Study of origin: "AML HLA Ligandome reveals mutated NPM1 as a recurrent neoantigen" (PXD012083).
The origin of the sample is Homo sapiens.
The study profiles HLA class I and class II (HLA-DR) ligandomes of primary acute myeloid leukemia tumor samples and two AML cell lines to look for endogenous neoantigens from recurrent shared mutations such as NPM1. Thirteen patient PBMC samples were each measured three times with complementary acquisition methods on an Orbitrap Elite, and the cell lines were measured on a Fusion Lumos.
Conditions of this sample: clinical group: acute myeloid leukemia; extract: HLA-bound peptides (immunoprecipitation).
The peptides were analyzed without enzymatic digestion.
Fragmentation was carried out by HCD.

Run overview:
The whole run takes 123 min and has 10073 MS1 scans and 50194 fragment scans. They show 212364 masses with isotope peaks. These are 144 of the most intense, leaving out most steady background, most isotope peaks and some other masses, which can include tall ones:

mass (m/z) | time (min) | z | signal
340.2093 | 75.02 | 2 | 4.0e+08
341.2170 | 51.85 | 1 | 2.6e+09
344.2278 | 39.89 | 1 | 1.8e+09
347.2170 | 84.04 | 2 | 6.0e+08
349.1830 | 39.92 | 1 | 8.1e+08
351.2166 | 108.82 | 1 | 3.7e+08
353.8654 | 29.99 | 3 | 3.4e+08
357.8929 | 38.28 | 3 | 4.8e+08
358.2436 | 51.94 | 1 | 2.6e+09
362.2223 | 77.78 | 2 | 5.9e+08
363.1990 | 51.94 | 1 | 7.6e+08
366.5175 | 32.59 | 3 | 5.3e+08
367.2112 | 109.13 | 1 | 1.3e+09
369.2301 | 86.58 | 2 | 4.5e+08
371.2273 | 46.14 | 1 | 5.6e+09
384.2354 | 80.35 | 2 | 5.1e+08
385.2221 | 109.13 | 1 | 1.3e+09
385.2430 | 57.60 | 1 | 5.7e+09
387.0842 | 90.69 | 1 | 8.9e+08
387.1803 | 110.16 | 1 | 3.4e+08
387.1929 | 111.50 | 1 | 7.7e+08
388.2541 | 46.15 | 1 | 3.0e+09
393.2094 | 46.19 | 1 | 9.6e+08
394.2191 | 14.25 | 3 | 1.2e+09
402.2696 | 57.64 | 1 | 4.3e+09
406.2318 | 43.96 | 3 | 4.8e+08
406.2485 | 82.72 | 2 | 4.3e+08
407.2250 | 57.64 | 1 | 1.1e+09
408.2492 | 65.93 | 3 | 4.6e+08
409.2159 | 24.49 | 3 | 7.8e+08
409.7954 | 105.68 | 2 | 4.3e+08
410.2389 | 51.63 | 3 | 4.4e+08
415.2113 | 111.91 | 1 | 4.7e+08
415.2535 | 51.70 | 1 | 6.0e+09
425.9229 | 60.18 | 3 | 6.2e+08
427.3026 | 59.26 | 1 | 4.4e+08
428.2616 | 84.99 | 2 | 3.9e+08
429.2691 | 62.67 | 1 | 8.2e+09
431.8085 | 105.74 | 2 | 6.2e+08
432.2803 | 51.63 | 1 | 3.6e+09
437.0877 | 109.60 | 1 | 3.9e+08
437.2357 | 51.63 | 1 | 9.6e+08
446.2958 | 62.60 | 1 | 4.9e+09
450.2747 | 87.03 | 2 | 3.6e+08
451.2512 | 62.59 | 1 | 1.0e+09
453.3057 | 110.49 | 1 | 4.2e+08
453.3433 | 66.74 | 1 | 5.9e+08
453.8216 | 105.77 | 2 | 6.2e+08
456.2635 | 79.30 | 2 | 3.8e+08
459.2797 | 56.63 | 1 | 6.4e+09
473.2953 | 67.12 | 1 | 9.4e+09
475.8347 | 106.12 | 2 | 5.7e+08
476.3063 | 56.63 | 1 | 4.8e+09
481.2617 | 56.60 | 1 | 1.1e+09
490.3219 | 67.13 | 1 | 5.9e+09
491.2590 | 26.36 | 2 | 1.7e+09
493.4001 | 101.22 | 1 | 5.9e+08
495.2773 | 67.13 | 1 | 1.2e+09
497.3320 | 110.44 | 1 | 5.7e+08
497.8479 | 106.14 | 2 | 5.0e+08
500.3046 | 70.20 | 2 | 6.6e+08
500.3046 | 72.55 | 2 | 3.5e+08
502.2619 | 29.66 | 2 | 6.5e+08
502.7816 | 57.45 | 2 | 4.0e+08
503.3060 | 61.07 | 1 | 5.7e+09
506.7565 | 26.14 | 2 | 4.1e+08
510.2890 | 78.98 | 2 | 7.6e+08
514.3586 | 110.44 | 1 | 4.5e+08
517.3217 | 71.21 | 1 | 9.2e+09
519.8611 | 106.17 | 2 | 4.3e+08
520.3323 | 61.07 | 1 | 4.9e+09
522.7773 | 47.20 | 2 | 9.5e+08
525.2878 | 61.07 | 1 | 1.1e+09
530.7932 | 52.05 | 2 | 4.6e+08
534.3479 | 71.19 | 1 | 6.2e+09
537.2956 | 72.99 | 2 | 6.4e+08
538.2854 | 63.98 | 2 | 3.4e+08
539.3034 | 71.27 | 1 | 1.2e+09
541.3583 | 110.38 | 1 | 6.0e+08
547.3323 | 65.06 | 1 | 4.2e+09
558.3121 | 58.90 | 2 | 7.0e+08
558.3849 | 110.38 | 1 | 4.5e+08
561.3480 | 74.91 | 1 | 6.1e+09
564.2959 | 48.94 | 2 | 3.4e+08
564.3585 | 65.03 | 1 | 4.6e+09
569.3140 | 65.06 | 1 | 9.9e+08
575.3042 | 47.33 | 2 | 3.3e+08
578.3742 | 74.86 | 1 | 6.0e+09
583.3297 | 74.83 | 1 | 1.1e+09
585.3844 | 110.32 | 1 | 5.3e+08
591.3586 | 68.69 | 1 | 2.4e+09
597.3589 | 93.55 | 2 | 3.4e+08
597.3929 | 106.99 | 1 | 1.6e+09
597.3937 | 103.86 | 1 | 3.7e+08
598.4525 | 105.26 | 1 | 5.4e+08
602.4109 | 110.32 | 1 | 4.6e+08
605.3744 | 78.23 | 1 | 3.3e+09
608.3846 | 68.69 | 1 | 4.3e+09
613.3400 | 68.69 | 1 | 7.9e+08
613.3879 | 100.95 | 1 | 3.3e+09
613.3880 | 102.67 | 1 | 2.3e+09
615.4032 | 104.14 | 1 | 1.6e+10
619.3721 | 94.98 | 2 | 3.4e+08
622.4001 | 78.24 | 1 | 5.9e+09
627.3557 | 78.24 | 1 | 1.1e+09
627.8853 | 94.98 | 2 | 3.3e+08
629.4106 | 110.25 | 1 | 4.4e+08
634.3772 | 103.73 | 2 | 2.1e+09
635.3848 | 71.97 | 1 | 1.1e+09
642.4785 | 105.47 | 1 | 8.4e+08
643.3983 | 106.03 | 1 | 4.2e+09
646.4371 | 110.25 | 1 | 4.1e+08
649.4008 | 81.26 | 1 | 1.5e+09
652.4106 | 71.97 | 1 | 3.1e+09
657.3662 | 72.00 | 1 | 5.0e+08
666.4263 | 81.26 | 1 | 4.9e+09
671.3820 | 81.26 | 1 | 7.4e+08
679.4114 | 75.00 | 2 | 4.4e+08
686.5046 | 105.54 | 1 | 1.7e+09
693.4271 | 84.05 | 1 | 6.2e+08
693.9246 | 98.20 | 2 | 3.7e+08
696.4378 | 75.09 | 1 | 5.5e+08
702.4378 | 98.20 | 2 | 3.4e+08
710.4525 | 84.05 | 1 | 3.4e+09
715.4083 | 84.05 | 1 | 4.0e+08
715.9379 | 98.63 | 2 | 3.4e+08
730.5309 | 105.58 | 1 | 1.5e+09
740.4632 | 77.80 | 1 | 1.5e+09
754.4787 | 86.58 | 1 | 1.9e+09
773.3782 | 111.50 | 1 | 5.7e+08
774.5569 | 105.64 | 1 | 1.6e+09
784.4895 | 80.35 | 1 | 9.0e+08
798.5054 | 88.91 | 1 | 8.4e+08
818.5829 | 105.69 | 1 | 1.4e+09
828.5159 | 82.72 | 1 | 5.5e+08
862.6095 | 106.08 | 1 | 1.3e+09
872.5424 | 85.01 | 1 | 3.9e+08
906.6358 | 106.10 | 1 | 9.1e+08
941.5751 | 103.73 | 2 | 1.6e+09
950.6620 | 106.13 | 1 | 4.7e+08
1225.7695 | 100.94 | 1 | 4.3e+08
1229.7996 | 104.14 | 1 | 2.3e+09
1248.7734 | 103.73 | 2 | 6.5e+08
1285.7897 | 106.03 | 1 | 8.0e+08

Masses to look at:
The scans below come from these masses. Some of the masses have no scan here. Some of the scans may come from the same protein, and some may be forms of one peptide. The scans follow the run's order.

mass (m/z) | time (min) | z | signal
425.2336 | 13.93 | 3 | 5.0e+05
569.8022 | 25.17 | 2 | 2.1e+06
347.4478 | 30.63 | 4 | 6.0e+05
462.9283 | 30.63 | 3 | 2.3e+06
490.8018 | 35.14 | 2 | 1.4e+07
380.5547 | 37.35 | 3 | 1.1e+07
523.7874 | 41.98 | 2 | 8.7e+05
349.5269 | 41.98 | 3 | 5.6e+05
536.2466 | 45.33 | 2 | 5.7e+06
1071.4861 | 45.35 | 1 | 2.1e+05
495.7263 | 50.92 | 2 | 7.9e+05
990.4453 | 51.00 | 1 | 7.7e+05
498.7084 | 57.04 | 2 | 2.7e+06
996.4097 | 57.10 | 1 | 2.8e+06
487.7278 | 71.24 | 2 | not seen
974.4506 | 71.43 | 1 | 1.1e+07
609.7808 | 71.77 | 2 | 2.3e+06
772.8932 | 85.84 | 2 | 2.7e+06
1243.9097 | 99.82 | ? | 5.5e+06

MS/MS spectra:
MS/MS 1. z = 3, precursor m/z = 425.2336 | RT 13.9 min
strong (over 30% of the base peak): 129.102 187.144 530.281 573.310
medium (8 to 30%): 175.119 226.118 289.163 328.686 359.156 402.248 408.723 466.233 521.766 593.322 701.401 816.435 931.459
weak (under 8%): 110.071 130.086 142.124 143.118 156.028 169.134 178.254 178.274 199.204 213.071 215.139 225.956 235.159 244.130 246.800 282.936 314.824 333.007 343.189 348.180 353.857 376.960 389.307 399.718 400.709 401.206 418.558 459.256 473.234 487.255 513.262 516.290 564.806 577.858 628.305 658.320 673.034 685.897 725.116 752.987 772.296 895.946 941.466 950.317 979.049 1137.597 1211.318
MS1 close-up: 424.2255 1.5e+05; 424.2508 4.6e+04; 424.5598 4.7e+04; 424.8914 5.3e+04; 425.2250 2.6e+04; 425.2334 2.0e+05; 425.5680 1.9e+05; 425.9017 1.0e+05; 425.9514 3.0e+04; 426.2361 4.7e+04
Likeliest peptide: TIKDDKGNLNR - confident, 99%
Fragment annotation: {"y1+": 175.119, "a2+": 187.144, "b2+": 215.139, "internal KD": 244.130, "y2+": 289.163, "y9+++": 353.857, "internal KDD": 359.156, "y7-H2O++": 399.718, "y3+": 402.248, "y7++": 408.723, "y8++": 466.233, "internal KDDK": 487.255, "y4+": 516.290, "y9-NH3++": 521.766, "y9++": 530.281, "y5+": 573.310, "y6+": 701.401, "y7+": 816.435, "y8+": 931.459}

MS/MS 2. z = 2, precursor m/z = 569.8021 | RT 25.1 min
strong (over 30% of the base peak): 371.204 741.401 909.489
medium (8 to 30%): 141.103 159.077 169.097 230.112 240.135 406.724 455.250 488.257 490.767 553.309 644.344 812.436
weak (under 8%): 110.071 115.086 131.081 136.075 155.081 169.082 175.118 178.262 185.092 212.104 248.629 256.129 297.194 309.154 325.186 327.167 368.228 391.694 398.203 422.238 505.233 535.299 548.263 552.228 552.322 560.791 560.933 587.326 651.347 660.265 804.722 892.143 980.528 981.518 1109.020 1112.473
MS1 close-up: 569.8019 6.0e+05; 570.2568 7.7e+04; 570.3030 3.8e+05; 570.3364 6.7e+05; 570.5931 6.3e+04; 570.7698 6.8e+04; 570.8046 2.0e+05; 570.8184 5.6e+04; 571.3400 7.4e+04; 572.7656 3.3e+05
Likeliest peptide: SAAPAPGVGQQR - confident, 99%
Fragment annotation: {"a2+": 131.081, "internal AP-CO": 141.103, "internal PG": 155.081, "b2+": 159.077, "internal AP": 169.097, "y1+": 175.118, "b3-H2O+": 212.104, "b3+": 230.112, "internal AAP": 240.135, "b4-H2O+": 309.154, "internal APGV": 325.186, "b4+": 327.167, "y7++": 371.204, "b5+": 398.203, "y8++": 406.724, "internal PAPGV": 422.238, "y9++": 455.250, "y4+": 488.257, "y10++": 490.767, "precursor-H2O++": 560.791, "y5+": 587.326, "y6+": 644.344, "b8+": 651.347, "y7+": 741.401, "y8+": 812.436, "y9+": 909.489, "y10+": 980.528}

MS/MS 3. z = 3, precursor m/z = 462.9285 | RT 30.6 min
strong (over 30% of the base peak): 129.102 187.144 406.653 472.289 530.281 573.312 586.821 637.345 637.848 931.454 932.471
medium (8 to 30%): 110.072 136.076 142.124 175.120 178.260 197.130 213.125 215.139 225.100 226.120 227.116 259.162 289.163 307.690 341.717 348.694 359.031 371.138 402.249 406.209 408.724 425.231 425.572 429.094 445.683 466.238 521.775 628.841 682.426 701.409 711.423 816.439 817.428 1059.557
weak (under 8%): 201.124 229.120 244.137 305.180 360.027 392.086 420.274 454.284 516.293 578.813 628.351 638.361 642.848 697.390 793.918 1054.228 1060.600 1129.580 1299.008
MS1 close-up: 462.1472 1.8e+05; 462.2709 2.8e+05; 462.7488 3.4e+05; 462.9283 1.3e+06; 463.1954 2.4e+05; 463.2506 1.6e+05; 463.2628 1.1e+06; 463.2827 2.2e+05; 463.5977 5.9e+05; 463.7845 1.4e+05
Compared with scan 1, the neutral mass is about 113.08 Da heavier. The peaks in common include that scan's y4+, y5+, y6+, y7+, y7++, y8+, y8++ and y9++.
Likeliest peptide: ITIKDDKGNLNR - confident, 99%
Fragment annotation: {"y1+": 175.120, "a2+": 187.144, "b2-H2O+": 197.130, "b2+": 215.139, "y2+": 289.163, "y3+": 402.249, "y7++": 408.724, "y8++": 466.238, "y4+": 516.293, "y9-NH3++": 521.775, "y9++": 530.281, "y5+": 573.312, "y10++": 586.821, "y11-H2O++": 628.351, "y11-NH3++": 628.841, "y11++": 637.345, "y11++ M+1": 637.848, "y6+": 701.409, "y7+": 816.439, "y8+": 931.454, "y9+": 1059.557}

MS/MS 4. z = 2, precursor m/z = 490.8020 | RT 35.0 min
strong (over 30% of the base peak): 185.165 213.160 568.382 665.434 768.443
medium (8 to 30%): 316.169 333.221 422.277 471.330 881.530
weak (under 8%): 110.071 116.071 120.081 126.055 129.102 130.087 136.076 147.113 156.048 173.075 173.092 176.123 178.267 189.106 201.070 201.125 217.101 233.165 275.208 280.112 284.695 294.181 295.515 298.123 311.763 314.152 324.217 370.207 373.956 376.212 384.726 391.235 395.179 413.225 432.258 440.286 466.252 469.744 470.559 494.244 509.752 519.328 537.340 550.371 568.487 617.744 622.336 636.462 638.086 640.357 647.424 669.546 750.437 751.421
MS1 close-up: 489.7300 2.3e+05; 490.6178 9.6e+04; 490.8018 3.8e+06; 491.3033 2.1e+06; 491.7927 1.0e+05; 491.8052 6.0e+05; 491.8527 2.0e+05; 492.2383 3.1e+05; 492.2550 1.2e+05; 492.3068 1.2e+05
Likeliest peptide: VLCPPPVKK - confident, 99%
Fragment annotation: {"y1-H2O+": 129.102, "y1-NH3+": 130.087, "y1+": 147.113, "internal CP-CO": 173.075, "a2+": 185.165, "internal LC-CO": 189.106, "internal CP": 201.070, "b2+": 213.160, "internal LC": 217.101, "y2+": 275.208, "y5++": 284.695, "internal PPV": 294.181, "internal CPP": 298.123, "internal LCP": 314.152, "b3+": 316.169, "y6++": 333.221, "y7-NH3++": 376.212, "y7++": 384.726, "internal PPPV": 391.235, "b4+": 413.225, "internal PPVK": 422.277, "y4+": 471.330, "internal PPPVK": 519.328, "y5+": 568.382, "y6+": 665.434, "y7-NH3+": 751.421, "y7+": 768.443, "y8+": 881.530}

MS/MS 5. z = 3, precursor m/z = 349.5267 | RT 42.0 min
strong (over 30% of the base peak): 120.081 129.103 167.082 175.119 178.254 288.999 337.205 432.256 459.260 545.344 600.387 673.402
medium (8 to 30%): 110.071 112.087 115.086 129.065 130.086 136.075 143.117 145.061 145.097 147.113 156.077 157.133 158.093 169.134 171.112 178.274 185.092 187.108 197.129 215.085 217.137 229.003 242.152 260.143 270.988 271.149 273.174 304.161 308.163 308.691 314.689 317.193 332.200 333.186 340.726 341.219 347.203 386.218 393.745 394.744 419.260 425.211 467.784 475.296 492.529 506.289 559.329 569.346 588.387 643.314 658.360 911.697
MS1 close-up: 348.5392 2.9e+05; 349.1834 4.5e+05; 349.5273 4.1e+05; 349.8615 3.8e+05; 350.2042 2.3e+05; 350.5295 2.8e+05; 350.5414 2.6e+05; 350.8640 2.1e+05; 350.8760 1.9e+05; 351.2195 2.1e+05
Likeliest peptide: EMIGALKER - confident, 99%
Fragment annotation: {"imm. R-NH3": 112.087, "y1-NH3+": 158.093, "y1+": 175.119, "internal IGA": 242.152, "y4++": 273.174, "y2+": 304.161, "y5++": 308.691, "y6++": 337.205, "y7++": 393.745, "y3+": 432.256, "y8++": 459.260, "y4+": 545.344, "y6+": 673.402}

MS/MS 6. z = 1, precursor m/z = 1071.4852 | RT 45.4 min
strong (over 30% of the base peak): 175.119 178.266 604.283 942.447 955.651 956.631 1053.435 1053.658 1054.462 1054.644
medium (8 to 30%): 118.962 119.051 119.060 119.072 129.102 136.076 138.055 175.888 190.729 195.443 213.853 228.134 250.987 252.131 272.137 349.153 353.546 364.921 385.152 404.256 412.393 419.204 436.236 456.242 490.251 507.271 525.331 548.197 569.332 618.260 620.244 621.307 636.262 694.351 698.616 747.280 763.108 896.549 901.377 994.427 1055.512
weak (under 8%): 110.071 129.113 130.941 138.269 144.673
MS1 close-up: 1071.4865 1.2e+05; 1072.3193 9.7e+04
Likeliest peptide: ESAYNAFNR - confident, 99%
Fragment annotation: {"imm. R": 129.113, "imm. Y": 136.076, "y1+": 175.119, "internal AYN": 349.153, "y3+": 436.236, "y4+": 507.271, "b5-NH3+": 548.197, "y5-NH3+": 604.283, "b6-H2O+": 618.260, "y5+": 621.307, "b6+": 636.262, "y8+": 942.447, "precursor-NH3+": 1054.462}

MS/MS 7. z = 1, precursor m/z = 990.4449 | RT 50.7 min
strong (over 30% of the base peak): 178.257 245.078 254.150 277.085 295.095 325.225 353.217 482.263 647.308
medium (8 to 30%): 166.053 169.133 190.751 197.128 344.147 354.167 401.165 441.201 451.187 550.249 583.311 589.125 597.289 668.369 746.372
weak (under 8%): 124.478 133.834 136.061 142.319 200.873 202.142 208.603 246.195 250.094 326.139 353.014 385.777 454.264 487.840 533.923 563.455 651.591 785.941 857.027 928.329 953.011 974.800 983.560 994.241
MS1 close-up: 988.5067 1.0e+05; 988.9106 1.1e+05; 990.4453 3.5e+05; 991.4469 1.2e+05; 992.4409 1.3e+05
Likeliest peptide: DEVPVGVEM[Oxidation] - confident, 99%
Fragment annotation: {"y1+": 166.053, "b2+": 245.078, "internal PVG": 254.150, "y2-H2O+": 277.085, "y2+": 295.095, "b3+": 344.147, "internal VPVG": 353.217, "b4+": 441.201, "y4+": 451.187, "internal PVGVE": 482.263, "y5+": 550.249, "y6-CH4SO+": 583.311, "b6+": 597.289, "y6+": 647.308, "y7+": 746.372}

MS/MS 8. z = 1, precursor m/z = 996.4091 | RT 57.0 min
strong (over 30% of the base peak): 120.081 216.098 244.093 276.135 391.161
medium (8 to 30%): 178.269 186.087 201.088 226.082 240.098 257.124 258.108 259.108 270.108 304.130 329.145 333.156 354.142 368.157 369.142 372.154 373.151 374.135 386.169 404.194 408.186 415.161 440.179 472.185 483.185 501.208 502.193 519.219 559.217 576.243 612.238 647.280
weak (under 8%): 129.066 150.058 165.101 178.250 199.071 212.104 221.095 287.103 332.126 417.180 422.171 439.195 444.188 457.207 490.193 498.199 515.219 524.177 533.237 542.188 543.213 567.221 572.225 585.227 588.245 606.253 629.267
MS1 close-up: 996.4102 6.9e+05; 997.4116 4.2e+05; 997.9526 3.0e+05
Likeliest peptide: NEFQGAEAM - confident, 99%
Fragment annotation: {"imm. F": 120.081, "y1+": 150.058, "a2+": 216.098, "y2+": 221.095, "internal GAE-H2O": 240.098, "b2+": 244.093, "internal QGA": 257.124, "internal GAE": 258.108, "internal GAEA": 329.145, "y3-H2O+": 332.126, "internal FQG": 333.156, "internal QGAE": 386.169, "b3+": 391.161, "internal FQGA": 404.194, "b4-H2O+": 501.208, "b4-NH3+": 502.193, "b4+": 519.219, "b5-NH3+": 559.217, "b5+": 576.243, "y6-H2O+": 588.245, "y6+": 606.253, "b6-H2O+": 629.267, "b6+": 647.280}

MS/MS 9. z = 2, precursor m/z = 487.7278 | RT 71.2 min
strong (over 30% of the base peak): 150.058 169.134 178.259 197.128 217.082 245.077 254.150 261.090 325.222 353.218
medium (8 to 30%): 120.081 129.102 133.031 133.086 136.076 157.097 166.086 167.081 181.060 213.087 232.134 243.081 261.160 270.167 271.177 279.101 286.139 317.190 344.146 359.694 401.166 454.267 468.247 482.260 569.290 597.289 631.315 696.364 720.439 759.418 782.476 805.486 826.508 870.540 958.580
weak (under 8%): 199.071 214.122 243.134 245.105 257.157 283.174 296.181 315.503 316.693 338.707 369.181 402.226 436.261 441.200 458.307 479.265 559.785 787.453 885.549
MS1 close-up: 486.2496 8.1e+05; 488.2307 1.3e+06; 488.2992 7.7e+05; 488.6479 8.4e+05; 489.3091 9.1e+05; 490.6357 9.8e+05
Relative to scan 7, this peptide measures about 16.00 Da lighter. The peaks in common include scan 7's b2+, b3+, b4+ and b6+. Shifted by that mass: scan 7's y1+ to 150.058, y2+ to 279.101, y6+ to 631.315.
Likeliest peptide: DEVPVGVEM - confident, 99%
Fragment annotation: {"y1+": 150.058, "a2+": 217.082, "b2+": 245.077, "internal PVG": 254.150, "y2-H2O+": 261.090, "y2+": 279.101, "internal GVE": 286.139, "b3+": 344.146, "internal VPVG": 353.218, "b4+": 441.200, "internal PVGVE": 482.260, "a6+": 569.290, "b6+": 597.289, "y6+": 631.315, "b7+": 696.364}

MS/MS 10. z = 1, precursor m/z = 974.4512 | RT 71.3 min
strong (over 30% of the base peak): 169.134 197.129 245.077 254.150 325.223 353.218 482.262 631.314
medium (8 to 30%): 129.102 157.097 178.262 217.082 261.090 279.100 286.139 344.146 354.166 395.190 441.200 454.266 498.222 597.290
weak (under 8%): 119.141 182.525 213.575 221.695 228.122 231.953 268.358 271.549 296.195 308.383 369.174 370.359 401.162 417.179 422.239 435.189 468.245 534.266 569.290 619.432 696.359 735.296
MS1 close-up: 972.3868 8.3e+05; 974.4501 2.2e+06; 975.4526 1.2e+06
Same neutral mass as scan 9, at another charge and at about the same time. Recurring here: scan 9's b2+, b3+, b4+, b6+, b7+, y2+ and y6+.
Likeliest peptide: DEVPVGVEM - confident, 99%
Fragment annotation: {"a2+": 217.082, "b2+": 245.077, "internal PVG": 254.150, "y2-H2O+": 261.090, "y2+": 279.100, "internal GVE": 286.139, "internal VPV": 296.195, "b3+": 344.146, "internal VPVG": 353.218, "y4-H2O+": 417.179, "y4+": 435.189, "b4+": 441.200, "internal PVGVE": 482.262, "y5+": 534.266, "b6+": 597.290, "y6+": 631.314, "b7+": 696.359}

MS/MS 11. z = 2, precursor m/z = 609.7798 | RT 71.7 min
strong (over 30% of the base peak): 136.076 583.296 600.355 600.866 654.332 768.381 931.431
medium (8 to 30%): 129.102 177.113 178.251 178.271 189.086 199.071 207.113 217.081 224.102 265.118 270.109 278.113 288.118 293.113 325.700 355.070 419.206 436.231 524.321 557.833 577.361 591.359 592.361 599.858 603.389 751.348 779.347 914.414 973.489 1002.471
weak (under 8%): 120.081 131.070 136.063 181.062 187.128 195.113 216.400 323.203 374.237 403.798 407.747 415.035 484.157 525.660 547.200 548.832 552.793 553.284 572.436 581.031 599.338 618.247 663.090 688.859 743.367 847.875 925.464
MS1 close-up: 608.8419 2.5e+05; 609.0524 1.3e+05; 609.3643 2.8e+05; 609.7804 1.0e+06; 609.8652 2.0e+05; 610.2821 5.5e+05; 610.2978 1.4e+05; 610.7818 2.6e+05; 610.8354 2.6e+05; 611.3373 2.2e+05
Relative to scan 6, the neutral mass is about 147.07 Da heavier. Moved by the same mass: scan 6's y3+ to 583.296 (y4+ here), y4+ to 654.332 (y5+ here), y5+ to 768.381 (y6+ here).
Likeliest peptide: ESAYNAFNRF - confident, 99%
Fragment annotation: {"imm. F": 120.081, "imm. Y": 136.076, "a2+": 189.086, "b2-H2O+": 199.071, "b2+": 217.081, "b3-H2O+": 270.109, "internal YN": 278.113, "b3+": 288.118, "y3-NH3+": 419.206, "y3+": 436.231, "y4+": 583.296, "b6-H2O+": 618.247, "y5+": 654.332, "y6-NH3+": 751.348, "y6+": 768.381, "y7-NH3+": 914.414, "y7+": 931.431, "y8+": 1002.471}

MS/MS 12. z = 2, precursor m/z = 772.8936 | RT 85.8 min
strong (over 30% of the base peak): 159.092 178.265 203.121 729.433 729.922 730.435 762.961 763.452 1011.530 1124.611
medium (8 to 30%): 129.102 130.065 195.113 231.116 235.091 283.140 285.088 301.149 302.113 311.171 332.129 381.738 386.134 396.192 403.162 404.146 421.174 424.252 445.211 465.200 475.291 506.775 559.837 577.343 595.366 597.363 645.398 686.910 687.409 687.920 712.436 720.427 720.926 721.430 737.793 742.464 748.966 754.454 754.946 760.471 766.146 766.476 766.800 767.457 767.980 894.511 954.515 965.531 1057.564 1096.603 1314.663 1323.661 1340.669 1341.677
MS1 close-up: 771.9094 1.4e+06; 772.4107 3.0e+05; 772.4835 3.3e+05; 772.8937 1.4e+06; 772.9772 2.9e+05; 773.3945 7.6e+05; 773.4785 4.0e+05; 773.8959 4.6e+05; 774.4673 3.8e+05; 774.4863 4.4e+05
Likeliest peptide: MVDGKPVNLGLWDT - probable, 90%
Fragment annotation: {"imm. W": 159.092, "a2+": 203.121, "b2+": 231.116, "y2+": 235.091, "internal DGK": 301.149, "internal PVN": 311.171, "b4+": 403.162, "y3+": 421.174, "internal PVNL": 424.252, "b9+": 954.515, "b10+": 1011.530, "b11+": 1124.611, "y12+": 1314.663}

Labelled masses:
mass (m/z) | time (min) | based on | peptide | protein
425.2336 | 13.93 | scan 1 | TIKDDKGNLNR | VPS28
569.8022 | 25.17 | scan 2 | SAAPAPGVGQQR | CHKA
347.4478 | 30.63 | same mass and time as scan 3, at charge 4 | ITIKDDKGNLNR | VPS28
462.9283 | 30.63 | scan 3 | ITIKDDKGNLNR | VPS28
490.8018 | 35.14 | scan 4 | VLCPPPVKK | RAC1 (or a close relative)
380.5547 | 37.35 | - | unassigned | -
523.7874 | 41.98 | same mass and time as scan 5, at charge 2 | EMIGALKER | SPECC1L
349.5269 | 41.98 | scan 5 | EMIGALKER | SPECC1L
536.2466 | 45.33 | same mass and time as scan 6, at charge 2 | ESAYNAFNR | VPS28
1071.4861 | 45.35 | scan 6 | ESAYNAFNR | VPS28
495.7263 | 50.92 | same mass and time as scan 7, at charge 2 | DEVPVGVEM[Oxidation] | ZMYM4
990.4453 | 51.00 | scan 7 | DEVPVGVEM[Oxidation] | ZMYM4
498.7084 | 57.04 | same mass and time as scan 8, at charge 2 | NEFQGAEAM | CHKA
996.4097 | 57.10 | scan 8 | NEFQGAEAM | CHKA
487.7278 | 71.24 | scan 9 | DEVPVGVEM | ZMYM4
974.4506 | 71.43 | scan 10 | DEVPVGVEM | ZMYM4
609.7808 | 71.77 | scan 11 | ESAYNAFNRF | VPS28
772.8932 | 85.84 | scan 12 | MVDGKPVNLGLWDT | RAC1 (or a close relative)
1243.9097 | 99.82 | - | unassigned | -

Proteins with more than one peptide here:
- Scans 1, 3, 6 and 11: 4 peptides of Vacuolar protein sorting-associated protein 28 homolog (VPS28, Q9UK41). These scans cover residues 116-127 and 209-218 of its 221 residues.
- Scans 2 and 8: 2 peptides of Choline kinase alpha (CHKA, P35790). These scans cover residues 26-37 and 169-177 of its 457 residues.
- Scans 4 and 12: 2 peptides of Ras-related C3 botulinum toxin substrate 1 (RAC1, P63000). These scans cover residues 45-58 and 176-184 of its 192 residues. Each could also come from a close relative.